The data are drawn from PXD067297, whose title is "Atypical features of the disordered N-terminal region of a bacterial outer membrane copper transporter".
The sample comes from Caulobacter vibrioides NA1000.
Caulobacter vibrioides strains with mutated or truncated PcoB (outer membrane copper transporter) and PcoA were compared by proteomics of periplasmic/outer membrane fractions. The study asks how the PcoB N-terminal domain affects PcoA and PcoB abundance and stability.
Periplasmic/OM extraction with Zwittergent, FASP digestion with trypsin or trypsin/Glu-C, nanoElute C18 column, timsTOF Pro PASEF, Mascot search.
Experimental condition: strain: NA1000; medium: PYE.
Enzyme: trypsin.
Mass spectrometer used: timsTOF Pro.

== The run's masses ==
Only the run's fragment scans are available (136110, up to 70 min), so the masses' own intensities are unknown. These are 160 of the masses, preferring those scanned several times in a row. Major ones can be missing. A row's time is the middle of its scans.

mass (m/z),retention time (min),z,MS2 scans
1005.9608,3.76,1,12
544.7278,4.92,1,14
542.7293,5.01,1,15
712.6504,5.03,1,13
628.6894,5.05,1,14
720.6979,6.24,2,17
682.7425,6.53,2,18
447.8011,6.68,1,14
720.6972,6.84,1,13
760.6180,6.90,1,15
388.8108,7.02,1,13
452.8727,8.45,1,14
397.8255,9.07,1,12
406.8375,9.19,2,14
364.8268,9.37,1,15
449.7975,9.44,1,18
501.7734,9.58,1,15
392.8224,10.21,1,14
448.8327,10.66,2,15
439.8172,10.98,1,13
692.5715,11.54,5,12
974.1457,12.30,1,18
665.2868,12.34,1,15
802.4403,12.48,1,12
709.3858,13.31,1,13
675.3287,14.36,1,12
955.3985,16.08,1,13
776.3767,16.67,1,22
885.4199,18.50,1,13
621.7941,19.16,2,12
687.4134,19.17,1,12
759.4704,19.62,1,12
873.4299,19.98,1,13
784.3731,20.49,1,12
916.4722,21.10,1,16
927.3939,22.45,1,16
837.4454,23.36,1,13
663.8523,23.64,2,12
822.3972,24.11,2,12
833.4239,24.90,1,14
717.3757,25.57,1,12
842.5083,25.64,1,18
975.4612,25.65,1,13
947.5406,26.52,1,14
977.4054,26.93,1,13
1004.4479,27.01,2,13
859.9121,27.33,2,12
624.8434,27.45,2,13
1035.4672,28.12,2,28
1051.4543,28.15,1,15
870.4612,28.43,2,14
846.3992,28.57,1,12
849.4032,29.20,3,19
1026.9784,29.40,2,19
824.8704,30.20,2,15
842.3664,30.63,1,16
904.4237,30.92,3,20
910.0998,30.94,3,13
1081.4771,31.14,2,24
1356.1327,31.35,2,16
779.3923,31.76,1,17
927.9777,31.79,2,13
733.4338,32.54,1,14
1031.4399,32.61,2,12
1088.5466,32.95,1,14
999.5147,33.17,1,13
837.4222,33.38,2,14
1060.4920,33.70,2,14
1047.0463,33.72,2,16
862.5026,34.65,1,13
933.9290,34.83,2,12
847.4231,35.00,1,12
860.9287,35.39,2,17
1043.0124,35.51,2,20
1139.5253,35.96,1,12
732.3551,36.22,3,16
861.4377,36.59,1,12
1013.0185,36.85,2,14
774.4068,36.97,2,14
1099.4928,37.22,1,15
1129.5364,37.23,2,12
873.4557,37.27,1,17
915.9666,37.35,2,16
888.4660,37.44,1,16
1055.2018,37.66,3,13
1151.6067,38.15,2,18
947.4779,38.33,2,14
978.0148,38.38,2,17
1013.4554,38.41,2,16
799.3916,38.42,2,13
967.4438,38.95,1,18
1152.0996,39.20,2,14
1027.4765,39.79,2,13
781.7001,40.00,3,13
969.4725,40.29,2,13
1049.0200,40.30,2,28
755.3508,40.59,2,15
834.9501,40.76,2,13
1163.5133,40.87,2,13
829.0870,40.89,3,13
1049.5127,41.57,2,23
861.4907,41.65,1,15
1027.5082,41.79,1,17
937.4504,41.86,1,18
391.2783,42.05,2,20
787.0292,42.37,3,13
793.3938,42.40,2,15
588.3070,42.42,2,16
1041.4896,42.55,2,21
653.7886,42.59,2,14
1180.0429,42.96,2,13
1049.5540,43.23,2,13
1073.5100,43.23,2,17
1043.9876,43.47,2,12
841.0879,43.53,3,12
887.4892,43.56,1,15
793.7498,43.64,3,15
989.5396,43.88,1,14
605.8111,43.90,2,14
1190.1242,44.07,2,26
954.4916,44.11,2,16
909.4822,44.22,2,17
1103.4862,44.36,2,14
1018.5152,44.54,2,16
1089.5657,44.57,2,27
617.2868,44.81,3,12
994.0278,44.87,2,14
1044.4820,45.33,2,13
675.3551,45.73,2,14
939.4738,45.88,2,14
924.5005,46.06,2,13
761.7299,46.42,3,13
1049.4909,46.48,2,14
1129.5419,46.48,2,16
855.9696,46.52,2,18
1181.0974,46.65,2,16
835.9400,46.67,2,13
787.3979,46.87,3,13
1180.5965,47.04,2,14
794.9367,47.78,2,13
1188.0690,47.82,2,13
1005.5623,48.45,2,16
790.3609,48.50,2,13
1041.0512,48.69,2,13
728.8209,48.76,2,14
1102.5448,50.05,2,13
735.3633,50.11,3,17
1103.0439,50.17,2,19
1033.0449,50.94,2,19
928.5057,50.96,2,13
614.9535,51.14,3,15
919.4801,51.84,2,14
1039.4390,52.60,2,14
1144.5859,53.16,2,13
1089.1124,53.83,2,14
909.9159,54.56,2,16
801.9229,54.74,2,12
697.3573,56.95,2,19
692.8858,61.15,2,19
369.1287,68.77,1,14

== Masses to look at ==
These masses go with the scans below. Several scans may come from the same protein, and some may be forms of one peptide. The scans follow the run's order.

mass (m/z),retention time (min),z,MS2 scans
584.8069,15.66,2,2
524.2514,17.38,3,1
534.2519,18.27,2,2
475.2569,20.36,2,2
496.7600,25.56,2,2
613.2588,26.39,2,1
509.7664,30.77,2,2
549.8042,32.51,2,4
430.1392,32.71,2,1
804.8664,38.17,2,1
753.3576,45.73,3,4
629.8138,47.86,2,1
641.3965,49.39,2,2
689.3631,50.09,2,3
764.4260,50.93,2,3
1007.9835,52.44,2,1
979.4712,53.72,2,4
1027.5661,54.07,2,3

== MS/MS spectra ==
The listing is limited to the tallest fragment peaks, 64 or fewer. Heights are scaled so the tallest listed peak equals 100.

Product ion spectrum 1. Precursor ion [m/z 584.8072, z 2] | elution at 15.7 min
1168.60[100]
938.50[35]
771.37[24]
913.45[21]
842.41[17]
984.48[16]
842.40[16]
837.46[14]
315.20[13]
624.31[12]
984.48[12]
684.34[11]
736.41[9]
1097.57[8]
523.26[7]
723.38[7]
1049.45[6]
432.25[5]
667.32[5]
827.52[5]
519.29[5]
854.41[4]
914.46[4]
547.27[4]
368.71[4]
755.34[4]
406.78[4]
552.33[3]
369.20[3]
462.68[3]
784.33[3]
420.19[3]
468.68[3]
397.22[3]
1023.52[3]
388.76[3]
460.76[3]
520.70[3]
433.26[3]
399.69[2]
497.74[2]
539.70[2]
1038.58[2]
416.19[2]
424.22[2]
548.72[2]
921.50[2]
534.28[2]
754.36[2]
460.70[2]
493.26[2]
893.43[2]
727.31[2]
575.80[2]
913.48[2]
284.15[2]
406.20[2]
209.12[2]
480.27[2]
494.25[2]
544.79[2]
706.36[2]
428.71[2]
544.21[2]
Match: ALAAASHDGVTR
Chance of being right: 99%
Source protein: Probable potassium transport system protein Kup (kup, B8GXM1)
Annotation: {"432.25": "y4", "497.74": "b11^2+", "547.27": "y5", "575.80": "precursor-H2O^2+", "667.32": "y6-NH3", "684.34": "y6", "771.37": "y7", "842.41": "y8", "893.43": "b10", "913.45": "y9", "914.46": "y9 isotope", "984.48": "y10", "1097.57": "y11", "1168.60": "precursor"}

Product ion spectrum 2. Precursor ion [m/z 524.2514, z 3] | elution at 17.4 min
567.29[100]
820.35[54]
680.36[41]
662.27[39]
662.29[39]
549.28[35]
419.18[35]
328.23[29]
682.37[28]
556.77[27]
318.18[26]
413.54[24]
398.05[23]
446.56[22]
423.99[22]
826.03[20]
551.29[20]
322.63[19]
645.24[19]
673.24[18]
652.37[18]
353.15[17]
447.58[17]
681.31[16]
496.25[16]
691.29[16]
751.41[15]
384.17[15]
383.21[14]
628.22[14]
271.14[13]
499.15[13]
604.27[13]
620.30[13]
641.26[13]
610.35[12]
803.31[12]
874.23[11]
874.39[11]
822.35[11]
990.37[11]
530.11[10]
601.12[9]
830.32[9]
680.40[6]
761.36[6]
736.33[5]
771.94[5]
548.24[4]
Match: TLHGSAIASANEDRE
Chance of being right: 99%
Source protein: Cell division protein FtsA (ftsA, A0A0H3C9K0)
Annotation: {"322.63": "y5-H2O^2+", "353.15": "int HGSA", "419.18": "y3", "496.25": "b5", "548.24": "y4", "549.28": "b6-H2O", "567.29": "b6", "645.24": "y5-NH3", "652.37": "a7", "662.27": "y5", "680.36": "b7", "751.41": "b8", "803.31": "y7-NH3", "820.35": "y7"}

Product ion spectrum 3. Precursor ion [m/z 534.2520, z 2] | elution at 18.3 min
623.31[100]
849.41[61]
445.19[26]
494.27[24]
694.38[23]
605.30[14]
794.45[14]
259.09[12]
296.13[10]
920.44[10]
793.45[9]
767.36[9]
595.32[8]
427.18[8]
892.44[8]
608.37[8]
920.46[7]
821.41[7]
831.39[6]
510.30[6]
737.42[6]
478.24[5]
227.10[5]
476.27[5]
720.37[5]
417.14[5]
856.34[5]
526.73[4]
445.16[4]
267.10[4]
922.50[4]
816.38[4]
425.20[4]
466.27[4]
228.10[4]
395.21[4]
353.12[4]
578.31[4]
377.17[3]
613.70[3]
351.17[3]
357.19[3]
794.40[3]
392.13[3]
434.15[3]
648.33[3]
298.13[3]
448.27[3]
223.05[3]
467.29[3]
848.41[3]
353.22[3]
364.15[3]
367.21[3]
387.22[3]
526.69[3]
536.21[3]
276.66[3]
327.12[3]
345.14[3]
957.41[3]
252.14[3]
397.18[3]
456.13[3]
Match: HGTVVEPEAE
Chance of being right: 99%
Source protein: GntR-family transcriptional regulator (CCNA_00824, A0A0H3C5M5)
Annotation: {"227.10": "int EP", "296.13": "b3", "367.21": "a4", "395.21": "b4", "425.20": "b8^2+", "427.18": "y4-H2O", "445.19": "y4", "476.27": "b5-H2O", "494.27": "b5", "595.32": "a6", "605.30": "b6-H2O", "623.31": "b6", "720.37": "b7", "821.41": "a8", "831.39": "b8-H2O", "849.41": "b8", "920.44": "b9"}

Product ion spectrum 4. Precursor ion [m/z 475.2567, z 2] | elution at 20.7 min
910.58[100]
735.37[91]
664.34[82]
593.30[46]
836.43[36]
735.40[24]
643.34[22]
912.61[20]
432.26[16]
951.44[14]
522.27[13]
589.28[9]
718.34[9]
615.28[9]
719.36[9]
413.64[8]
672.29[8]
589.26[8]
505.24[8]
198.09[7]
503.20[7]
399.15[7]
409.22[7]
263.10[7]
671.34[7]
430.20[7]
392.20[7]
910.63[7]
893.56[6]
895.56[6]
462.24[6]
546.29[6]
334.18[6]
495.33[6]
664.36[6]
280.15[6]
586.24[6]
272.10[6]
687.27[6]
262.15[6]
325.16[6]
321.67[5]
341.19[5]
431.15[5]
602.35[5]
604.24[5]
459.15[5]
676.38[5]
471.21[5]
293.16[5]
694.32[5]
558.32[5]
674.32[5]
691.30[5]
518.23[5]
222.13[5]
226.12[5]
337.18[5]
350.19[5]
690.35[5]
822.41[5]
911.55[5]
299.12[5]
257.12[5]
Match: LTAAANFNK
Chance of being right: 99%
Source protein: TonB-dependent outer membrane receptor (CCNA_01738, A0A0H3C848)
Annotation: {"505.24": "y4-NH3", "522.27": "y4", "593.30": "y5", "664.34": "y6", "671.34": "b7-H2O", "718.34": "y7-NH3", "735.37": "y7", "836.43": "y8"}

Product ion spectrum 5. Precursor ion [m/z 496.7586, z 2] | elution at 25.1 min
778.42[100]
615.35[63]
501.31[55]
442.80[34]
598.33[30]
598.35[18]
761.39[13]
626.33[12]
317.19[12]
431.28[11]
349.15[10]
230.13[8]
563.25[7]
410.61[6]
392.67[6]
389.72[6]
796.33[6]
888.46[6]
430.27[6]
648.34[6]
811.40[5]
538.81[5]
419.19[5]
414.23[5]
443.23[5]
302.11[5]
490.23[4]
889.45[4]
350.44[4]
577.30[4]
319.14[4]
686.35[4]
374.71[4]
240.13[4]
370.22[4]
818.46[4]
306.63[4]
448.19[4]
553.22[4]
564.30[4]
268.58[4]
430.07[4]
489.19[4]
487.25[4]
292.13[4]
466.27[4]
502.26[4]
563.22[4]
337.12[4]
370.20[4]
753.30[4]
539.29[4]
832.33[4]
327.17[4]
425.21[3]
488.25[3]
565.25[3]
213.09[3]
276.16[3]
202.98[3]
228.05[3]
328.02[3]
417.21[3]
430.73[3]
Match: DVYNAIAAR
Chance of being right: 99%
Source protein: GntR-family transcriptional regulator (CCNA_00824, A0A0H3C5M5)
Annotation: {"317.19": "y3", "349.15": "int YNA", "370.20": "int NAIA", "389.72": "y7^2+", "430.27": "y4", "430.73": "y8-NH3^2+", "488.25": "precursor-NH3^2+", "501.31": "y5", "563.25": "b5", "598.33": "y6-NH3", "615.35": "y6", "761.39": "y7-NH3", "778.42": "y7"}

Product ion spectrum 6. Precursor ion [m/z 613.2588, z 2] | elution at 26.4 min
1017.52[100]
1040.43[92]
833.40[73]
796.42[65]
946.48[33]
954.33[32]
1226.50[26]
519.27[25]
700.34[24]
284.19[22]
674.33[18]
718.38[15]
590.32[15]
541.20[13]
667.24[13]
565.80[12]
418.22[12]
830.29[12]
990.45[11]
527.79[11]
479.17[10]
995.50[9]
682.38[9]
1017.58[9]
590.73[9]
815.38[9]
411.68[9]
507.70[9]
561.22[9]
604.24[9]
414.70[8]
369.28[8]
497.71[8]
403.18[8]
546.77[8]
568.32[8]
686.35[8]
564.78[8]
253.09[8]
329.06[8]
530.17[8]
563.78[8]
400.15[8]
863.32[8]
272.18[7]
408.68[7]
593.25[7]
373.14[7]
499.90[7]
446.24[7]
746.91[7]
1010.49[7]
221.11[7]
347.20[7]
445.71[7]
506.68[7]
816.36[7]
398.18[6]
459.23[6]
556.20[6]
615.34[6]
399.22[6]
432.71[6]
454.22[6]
Match: GQPIYHYMGC(+57.02)
Chance of being right: 85%
Other candidates: something else (confidence 15%)
Source protein: S-(hydroxymethyl)glutathione dehydrogenase (CCNA_02601, A0A0H3CCJ0)
Annotation: {"530.17": "y4", "667.24": "y5", "830.29": "y6", "990.45": "b8", "1040.43": "y8"}

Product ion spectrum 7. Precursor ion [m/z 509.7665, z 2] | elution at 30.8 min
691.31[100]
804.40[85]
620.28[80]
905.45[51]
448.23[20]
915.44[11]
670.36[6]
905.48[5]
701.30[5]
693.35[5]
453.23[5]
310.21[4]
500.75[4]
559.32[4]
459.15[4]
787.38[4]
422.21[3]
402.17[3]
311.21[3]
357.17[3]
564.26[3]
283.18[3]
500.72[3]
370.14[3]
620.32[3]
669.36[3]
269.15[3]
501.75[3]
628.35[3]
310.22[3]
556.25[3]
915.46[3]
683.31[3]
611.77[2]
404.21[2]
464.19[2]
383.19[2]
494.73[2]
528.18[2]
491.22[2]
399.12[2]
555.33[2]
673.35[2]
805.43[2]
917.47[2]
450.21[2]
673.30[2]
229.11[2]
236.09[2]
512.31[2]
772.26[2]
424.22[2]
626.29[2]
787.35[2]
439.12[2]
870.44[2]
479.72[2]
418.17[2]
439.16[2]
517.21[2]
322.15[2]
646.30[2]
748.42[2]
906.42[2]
Match: ITLAGDWSR
Chance of being right: 99%
Source protein: TonB-dependent outer membrane receptor (CCNA_01738, A0A0H3C848)
Annotation: {"310.22": "b3-H2O", "448.23": "y3", "453.23": "y8^2+", "620.28": "y5", "673.30": "y6-H2O", "691.31": "y6", "787.38": "y7-NH3", "804.40": "y7", "905.45": "y8"}

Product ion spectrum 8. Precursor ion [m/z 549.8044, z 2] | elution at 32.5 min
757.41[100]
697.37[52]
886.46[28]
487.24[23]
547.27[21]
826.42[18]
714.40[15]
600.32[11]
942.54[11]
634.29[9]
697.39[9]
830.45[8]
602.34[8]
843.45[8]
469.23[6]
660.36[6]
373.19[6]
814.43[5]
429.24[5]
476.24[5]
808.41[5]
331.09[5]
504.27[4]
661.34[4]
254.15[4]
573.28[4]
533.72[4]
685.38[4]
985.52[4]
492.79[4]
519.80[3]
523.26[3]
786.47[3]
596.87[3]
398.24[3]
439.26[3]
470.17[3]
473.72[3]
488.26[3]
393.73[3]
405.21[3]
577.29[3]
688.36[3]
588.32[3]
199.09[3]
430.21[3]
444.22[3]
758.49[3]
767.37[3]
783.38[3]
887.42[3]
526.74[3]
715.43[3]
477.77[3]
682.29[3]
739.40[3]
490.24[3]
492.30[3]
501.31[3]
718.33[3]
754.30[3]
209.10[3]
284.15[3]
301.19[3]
Match: IVEVDLEGPK
Chance of being right: 40%
Other candidates: something else (confidence 60%)
Source protein: S-(hydroxymethyl)glutathione dehydrogenase (CCNA_02601, A0A0H3CCJ0), if the peptide is right
Annotation: {"301.19": "y3", "739.40": "y7-H2O", "757.41": "y7", "886.46": "y8", "985.52": "y9"}

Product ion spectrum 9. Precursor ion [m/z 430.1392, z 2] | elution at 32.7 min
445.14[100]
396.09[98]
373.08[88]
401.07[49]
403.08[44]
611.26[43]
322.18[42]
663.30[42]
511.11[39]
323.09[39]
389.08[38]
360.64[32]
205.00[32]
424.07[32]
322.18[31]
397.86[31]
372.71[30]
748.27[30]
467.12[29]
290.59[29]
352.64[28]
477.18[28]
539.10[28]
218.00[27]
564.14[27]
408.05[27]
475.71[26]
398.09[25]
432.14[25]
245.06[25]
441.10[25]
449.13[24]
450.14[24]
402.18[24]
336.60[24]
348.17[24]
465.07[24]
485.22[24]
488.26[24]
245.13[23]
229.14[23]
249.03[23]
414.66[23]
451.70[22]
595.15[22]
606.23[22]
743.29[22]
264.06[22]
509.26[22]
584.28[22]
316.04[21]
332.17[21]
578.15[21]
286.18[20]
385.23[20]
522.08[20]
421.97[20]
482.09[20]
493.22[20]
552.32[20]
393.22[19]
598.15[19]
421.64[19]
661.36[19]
Match: unidentified

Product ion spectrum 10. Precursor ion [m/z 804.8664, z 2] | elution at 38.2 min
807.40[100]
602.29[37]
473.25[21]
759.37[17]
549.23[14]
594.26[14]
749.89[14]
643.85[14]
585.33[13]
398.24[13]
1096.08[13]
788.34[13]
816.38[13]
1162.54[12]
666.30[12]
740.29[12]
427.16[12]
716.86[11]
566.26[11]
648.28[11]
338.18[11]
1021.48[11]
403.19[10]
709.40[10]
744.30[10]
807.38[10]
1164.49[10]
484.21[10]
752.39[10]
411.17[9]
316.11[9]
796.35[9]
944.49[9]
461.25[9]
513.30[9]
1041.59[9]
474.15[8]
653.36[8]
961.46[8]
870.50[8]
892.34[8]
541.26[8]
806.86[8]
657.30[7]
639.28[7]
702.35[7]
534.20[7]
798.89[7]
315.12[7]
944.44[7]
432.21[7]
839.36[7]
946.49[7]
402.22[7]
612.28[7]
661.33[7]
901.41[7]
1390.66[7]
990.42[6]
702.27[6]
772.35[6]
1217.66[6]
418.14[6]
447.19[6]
Match: SMLDFAENVEPNSR
Chance of being right: 90%
Source protein: 2Fe-2S ferredoxin (fdxB, P37098)
Annotation: {"447.19": "b4", "473.25": "y4", "566.26": "a5", "594.26": "b5", "602.29": "y5", "796.35": "precursor-NH3^2+", "944.44": "y8", "990.42": "b9-NH3", "1162.54": "y10", "1390.66": "y12"}

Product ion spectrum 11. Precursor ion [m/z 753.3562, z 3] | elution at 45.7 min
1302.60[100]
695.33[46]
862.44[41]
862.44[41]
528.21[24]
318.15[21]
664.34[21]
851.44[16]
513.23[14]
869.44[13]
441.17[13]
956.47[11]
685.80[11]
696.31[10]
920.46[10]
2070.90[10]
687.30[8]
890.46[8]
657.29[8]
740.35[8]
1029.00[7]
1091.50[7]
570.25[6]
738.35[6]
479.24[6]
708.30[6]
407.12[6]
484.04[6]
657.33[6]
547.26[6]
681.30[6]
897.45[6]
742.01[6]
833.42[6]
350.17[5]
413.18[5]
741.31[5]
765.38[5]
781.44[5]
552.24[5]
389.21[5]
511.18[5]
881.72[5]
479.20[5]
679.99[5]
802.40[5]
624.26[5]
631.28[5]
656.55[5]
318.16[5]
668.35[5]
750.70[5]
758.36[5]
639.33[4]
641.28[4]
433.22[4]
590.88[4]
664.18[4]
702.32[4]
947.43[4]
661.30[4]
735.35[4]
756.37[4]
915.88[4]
Match: TTFYGSVLSPNNDPTGAFDVR
Chance of being right: 99%
Source protein: TonB-dependent outer membrane receptor (CCNA_01738, A0A0H3C848)
Annotation: {"350.17": "b3", "389.21": "y3", "413.18": "int SPNN", "441.17": "int PNND", "513.23": "b4", "552.24": "b5-H2O", "570.25": "b5", "657.29": "b6", "664.34": "y6", "695.33": "y13^2+", "738.35": "b7-H2O", "756.37": "b7", "765.38": "y7", "851.44": "b8-H2O", "862.44": "y8", "869.44": "b8", "956.47": "b9", "1091.50": "y10", "1302.60": "y12"}

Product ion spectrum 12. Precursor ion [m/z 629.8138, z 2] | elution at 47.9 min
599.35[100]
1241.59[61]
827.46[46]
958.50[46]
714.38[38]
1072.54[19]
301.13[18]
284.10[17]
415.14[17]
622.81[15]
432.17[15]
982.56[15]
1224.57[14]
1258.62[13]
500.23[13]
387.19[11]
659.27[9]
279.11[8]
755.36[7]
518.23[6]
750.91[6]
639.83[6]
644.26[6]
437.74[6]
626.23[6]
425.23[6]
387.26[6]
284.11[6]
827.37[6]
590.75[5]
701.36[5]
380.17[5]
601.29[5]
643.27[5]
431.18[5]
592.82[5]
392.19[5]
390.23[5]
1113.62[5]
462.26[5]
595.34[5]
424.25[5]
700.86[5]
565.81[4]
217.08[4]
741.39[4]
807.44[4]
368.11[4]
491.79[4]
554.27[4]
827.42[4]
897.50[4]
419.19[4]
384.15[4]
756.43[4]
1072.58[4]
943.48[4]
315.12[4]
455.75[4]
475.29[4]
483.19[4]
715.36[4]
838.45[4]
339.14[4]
Match: WNMLDPDVLR
Chance of being right: 99%
Source protein: GntR-family transcriptional regulator (CCNA_00824, A0A0H3C5M5)
Annotation: {"284.10": "b2-NH3", "301.13": "b2", "387.26": "y3", "415.14": "b3-NH3", "432.17": "b3", "599.35": "y5", "714.38": "y6", "827.46": "y7", "958.50": "y8", "1072.54": "y9", "1258.62": "precursor"}

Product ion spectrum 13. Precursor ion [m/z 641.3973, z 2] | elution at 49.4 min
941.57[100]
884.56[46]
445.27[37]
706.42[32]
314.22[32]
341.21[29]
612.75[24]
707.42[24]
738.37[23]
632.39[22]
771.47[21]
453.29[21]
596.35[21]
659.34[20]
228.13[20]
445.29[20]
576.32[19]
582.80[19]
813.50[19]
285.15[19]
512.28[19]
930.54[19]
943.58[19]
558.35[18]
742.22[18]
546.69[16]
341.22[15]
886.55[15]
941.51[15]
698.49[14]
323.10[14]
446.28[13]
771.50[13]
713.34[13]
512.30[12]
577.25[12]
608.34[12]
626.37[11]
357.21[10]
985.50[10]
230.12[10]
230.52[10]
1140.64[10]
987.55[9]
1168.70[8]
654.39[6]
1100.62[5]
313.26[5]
Match: LGGIGLNVIQGLK
Chance of being right: 50%
Other candidates: LGGIGLNVLQGLK (confidence 50%)
Leucine and isoleucine cannot be told apart here.
Source protein: S-(hydroxymethyl)glutathione dehydrogenase (CCNA_02601, A0A0H3CCJ0)
Annotation for the leading candidate: {"285.15": "int GLN", "341.22": "b4", "445.27": "y4", "608.34": "b7-NH3", "632.39": "precursor-H2O^2+", "706.42": "b8-H2O", "707.42": "b8-NH3", "771.47": "y7", "884.56": "y8", "941.57": "y9", "1168.70": "y12"}

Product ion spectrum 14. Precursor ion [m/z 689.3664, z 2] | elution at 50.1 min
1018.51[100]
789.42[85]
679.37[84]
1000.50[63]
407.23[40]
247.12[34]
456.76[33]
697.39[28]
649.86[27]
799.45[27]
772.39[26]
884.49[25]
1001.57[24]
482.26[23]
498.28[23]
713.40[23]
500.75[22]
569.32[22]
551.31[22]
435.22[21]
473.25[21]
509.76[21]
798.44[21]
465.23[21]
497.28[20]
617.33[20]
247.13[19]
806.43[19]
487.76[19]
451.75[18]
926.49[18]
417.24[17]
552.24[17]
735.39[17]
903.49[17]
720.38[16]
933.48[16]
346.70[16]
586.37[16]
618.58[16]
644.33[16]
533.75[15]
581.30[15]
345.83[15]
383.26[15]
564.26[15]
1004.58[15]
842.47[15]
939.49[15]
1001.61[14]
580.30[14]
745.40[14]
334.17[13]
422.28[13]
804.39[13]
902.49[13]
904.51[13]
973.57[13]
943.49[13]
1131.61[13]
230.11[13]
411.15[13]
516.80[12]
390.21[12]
Match: TQPGLSLTYGLVE
Chance of being right: 99%
Source protein: GntR-family transcriptional regulator (CCNA_00824, A0A0H3C5M5)
Annotation: {"230.11": "b2", "247.13": "y2", "417.24": "y4", "435.22": "int LTYG", "497.28": "b5", "580.30": "y5", "679.37": "b7-H2O", "697.39": "b7", "798.44": "b8", "943.49": "b9-H2O", "1000.50": "b10-H2O", "1018.51": "b10", "1131.61": "b11"}

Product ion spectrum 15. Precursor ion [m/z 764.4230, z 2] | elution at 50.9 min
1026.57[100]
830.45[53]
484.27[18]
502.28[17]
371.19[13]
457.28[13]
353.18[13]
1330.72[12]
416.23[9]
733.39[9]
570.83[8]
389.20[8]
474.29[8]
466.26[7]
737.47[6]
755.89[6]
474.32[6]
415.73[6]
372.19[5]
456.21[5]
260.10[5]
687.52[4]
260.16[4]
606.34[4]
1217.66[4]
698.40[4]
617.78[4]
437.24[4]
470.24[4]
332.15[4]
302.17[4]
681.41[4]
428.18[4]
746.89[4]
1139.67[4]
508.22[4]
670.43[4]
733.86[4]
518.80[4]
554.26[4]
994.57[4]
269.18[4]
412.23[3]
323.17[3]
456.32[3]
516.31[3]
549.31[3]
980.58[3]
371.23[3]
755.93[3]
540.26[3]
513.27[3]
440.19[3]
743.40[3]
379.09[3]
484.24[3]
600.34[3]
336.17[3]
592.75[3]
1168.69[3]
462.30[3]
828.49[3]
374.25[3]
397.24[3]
Match: TLSSLPVPPSLFNR
Chance of being right: 40%
Other candidates: TISSLPVPPSLFNR (confidence 40%); something else (confidence 20%)
Leucine and isoleucine cannot be told apart here.
Source protein: TonB-dependent outer membrane receptor (CCNA_01738, A0A0H3C848), if the peptide is right
Annotation for the leading candidate: {"302.17": "b3", "371.19": "b4-H2O", "389.20": "b4", "397.24": "int SLPV", "415.73": "y7^2+", "474.29": "a5", "484.27": "b5-H2O", "502.28": "b5", "549.31": "y4", "698.40": "b7", "733.39": "y6", "755.93": "precursor-NH3^2+", "830.45": "y7", "1026.57": "y9", "1139.67": "y10"}

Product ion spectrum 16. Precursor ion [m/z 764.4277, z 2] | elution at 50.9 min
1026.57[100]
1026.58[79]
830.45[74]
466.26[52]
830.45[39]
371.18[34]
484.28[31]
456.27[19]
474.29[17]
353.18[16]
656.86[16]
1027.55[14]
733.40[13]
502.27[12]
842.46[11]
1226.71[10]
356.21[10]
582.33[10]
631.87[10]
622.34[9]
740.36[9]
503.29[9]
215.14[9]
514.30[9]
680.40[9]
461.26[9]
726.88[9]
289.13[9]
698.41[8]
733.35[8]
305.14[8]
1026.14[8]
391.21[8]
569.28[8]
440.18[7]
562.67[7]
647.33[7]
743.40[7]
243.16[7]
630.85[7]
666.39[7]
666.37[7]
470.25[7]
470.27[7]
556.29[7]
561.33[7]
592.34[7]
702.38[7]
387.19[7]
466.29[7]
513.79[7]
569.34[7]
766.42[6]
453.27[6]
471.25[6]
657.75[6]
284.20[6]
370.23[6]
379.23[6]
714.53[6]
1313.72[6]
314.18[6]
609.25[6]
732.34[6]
Match: TLSSLPVPPSLFNR
Chance of being right: 40%
Other candidates: TISSLPVPPSLFNR (confidence 40%); something else (confidence 20%)
Leucine and isoleucine cannot be told apart here.
Source protein: TonB-dependent outer membrane receptor (CCNA_01738, A0A0H3C848)
Annotation for the leading candidate: {"215.14": "b2", "484.28": "b5-H2O", "513.79": "y9^2+", "561.33": "y10-H2O^2+", "680.40": "b7-H2O", "698.41": "b7", "733.40": "y6", "830.45": "y7", "1026.57": "y9", "1226.71": "y11", "1313.72": "y12"}

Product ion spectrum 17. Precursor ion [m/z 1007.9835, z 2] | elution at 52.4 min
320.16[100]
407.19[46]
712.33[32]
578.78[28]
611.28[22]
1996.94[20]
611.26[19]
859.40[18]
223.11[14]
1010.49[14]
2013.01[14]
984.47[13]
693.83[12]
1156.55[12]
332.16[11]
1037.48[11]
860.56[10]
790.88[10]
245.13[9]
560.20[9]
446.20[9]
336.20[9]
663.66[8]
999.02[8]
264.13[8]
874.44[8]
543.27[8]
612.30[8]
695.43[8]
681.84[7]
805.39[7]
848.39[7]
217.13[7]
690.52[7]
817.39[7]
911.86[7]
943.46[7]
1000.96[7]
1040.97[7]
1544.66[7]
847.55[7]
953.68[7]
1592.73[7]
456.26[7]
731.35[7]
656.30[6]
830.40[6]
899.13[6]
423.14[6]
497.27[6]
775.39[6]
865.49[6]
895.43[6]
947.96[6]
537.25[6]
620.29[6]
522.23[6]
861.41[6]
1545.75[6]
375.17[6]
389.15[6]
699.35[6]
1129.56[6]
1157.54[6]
Match: TPANVNTTNATAFTGFSPFG
Chance of being right: 90%
Source protein: TonB-dependent outer membrane receptor (CCNA_01738, A0A0H3C848)
Annotation: {"223.11": "y2", "320.16": "y3", "407.19": "y4", "611.28": "y6", "712.33": "y7", "859.40": "y8", "895.43": "b9-H2O", "984.47": "b10", "1156.55": "b12"}

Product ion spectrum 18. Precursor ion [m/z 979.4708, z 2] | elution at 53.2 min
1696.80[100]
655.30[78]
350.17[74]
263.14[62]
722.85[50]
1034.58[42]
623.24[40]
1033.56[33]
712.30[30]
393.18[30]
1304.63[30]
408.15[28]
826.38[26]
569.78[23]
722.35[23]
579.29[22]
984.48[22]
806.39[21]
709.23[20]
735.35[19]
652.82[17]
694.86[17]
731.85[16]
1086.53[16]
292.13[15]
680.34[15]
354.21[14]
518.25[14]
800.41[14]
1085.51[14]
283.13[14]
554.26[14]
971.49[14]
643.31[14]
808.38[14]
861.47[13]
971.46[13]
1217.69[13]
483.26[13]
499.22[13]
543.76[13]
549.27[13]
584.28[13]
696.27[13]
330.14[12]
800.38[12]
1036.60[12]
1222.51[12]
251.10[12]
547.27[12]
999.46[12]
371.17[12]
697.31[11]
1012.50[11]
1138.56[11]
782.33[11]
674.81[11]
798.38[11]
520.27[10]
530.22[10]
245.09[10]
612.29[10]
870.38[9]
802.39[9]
Against scan 17, this peptide measures about 57.03 Da lighter. Recurring here: scan 17's b10. Shifted by that mass: scan 17's y3 to 263.14 (y2 here), y4 to 350.17 (y3 here), y6 to 554.26 (y5 here), y7 to 655.30 (y6 here), y8 to 802.39 (y7 here).
Match: TPANVNTTNATAFTGFSPF
Chance of being right: 90%
Source protein: TonB-dependent outer membrane receptor (CCNA_01738, A0A0H3C848)
Annotation: {"263.14": "y2", "292.13": "int GFS", "350.17": "y3", "483.26": "b5", "554.26": "y5", "579.29": "b6-H2O", "655.30": "y6", "680.34": "b7-H2O", "802.39": "y7", "984.48": "b10", "1085.51": "b11", "1138.56": "b12-H2O"}

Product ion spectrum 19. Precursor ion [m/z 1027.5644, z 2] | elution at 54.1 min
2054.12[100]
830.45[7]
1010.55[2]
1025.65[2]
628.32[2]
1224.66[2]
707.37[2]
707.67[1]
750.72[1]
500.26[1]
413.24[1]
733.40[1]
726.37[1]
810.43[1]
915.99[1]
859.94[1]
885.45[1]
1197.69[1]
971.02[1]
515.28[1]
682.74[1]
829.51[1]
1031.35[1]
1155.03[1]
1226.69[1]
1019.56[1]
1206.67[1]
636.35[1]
Match: LPTTNTLSSLPVPPSLFNR
Chance of being right: 45%
Other candidates: LPTTNTISSLPVPPSLFNR (confidence 45%)
Leucine and isoleucine cannot be told apart here.
Source protein: TonB-dependent outer membrane receptor (CCNA_01738, A0A0H3C848)
Annotation for the leading candidate: {"413.24": "b4", "628.32": "b6", "636.35": "y5", "733.40": "y6", "810.43": "b8-H2O", "830.45": "y7", "971.02": "y18^2+", "1010.55": "b10-H2O", "1206.67": "b12-H2O", "1224.66": "b12", "1226.69": "y11", "2054.12": "precursor"}

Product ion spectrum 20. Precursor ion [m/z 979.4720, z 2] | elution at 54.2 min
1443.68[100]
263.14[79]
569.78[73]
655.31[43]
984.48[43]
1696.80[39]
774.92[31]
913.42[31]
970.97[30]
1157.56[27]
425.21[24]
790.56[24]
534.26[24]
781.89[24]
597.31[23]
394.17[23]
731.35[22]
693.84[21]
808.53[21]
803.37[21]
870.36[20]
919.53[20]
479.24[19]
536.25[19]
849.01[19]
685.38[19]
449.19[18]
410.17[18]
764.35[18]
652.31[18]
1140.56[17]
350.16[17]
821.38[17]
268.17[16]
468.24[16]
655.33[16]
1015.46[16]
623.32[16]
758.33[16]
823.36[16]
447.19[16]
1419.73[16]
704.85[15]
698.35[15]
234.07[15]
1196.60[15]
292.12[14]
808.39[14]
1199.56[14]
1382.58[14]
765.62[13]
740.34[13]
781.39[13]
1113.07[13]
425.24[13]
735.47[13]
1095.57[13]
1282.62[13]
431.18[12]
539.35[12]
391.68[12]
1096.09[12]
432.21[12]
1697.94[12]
The same precursor as scan 18. Shared peaks include scan 18's b10, y2, y3 and y6.
Match: TPANVNTTNATAFTGFSPF
Chance of being right: 80%
Other candidates: something else (confidence 20%)
Source protein: TonB-dependent outer membrane receptor (CCNA_01738, A0A0H3C848), if the peptide is right
Annotation: {"263.14": "y2", "350.16": "y3", "536.25": "y5-H2O", "597.31": "b6", "655.31": "y6", "698.35": "b7", "781.39": "b8-H2O", "913.42": "b9", "970.97": "precursor-NH3^2+", "984.48": "b10", "1443.68": "b15-H2O"}

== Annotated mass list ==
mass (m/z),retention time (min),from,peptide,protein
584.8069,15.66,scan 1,ALAAASHDGVTR,kup
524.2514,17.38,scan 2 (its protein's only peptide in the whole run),TLHGSAIASANEDRE,ftsA (rests on one peptide)
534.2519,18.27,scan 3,HGTVVEPEAE,GntR-family transcriptional regulator (A0A0H3C5M5)
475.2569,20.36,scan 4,LTAAANFNK,TonB-dependent outer membrane receptor (A0A0H3C848)
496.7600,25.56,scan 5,DVYNAIAAR,GntR-family transcriptional regulator (A0A0H3C5M5)
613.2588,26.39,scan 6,GQPIYHYMGC(+57.02),S-(hydroxymethyl)glutathione dehydrogenase (A0A0H3CCJ0)
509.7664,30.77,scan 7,ITLAGDWSR,TonB-dependent outer membrane receptor (A0A0H3C848)
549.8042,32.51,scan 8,IVEVDLEGPK (only a guess),"S-(hydroxymethyl)glutathione dehydrogenase (A0A0H3CCJ0), if the peptide is right"
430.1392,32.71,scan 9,no label,-
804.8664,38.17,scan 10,SMLDFAENVEPNSR,fdxB
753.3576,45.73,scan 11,TTFYGSVLSPNNDPTGAFDVR,TonB-dependent outer membrane receptor (A0A0H3C848)
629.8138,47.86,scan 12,WNMLDPDVLR,GntR-family transcriptional regulator (A0A0H3C5M5)
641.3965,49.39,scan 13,LGGIGLNVIQGLK (I or L uncertain),S-(hydroxymethyl)glutathione dehydrogenase (A0A0H3CCJ0)
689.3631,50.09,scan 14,TQPGLSLTYGLVE,GntR-family transcriptional regulator (A0A0H3C5M5)
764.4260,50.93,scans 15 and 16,TLSSLPVPPSLFNR (I or L uncertain),TonB-dependent outer membrane receptor (A0A0H3C848)
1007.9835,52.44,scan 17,TPANVNTTNATAFTGFSPFG,TonB-dependent outer membrane receptor (A0A0H3C848)
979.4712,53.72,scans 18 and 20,TPANVNTTNATAFTGFSPF,TonB-dependent outer membrane receptor (A0A0H3C848)
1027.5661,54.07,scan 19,LPTTNTLSSLPVPPSLFNR (I or L uncertain),TonB-dependent outer membrane receptor (A0A0H3C848)

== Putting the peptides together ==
- Scans 3, 5, 12 and 14: 4 peptides of GntR-family transcriptional regulator (CCNA_00824, A0A0H3C5M5). These scans cover residues 3-15, 67-86 and 198-206 of its 242 residues.
- Scans 4, 7, 11, 16, 17, 18 and 19: 7 peptides of TonB-dependent outer membrane receptor (CCNA_01738, A0A0H3C848). These scans cover residues 656-664, 670-688, 703-711, 720-740 and 776-795 of its 809 residues. Scans 15 and 20 may belong here too.
- Scans 6 and 13: 2 peptides of S-(hydroxymethyl)glutathione dehydrogenase (CCNA_02601, A0A0H3CCJ0). These scans cover residues 129-138 and 195-207 of its 369 residues. Scan 8 may belong here too.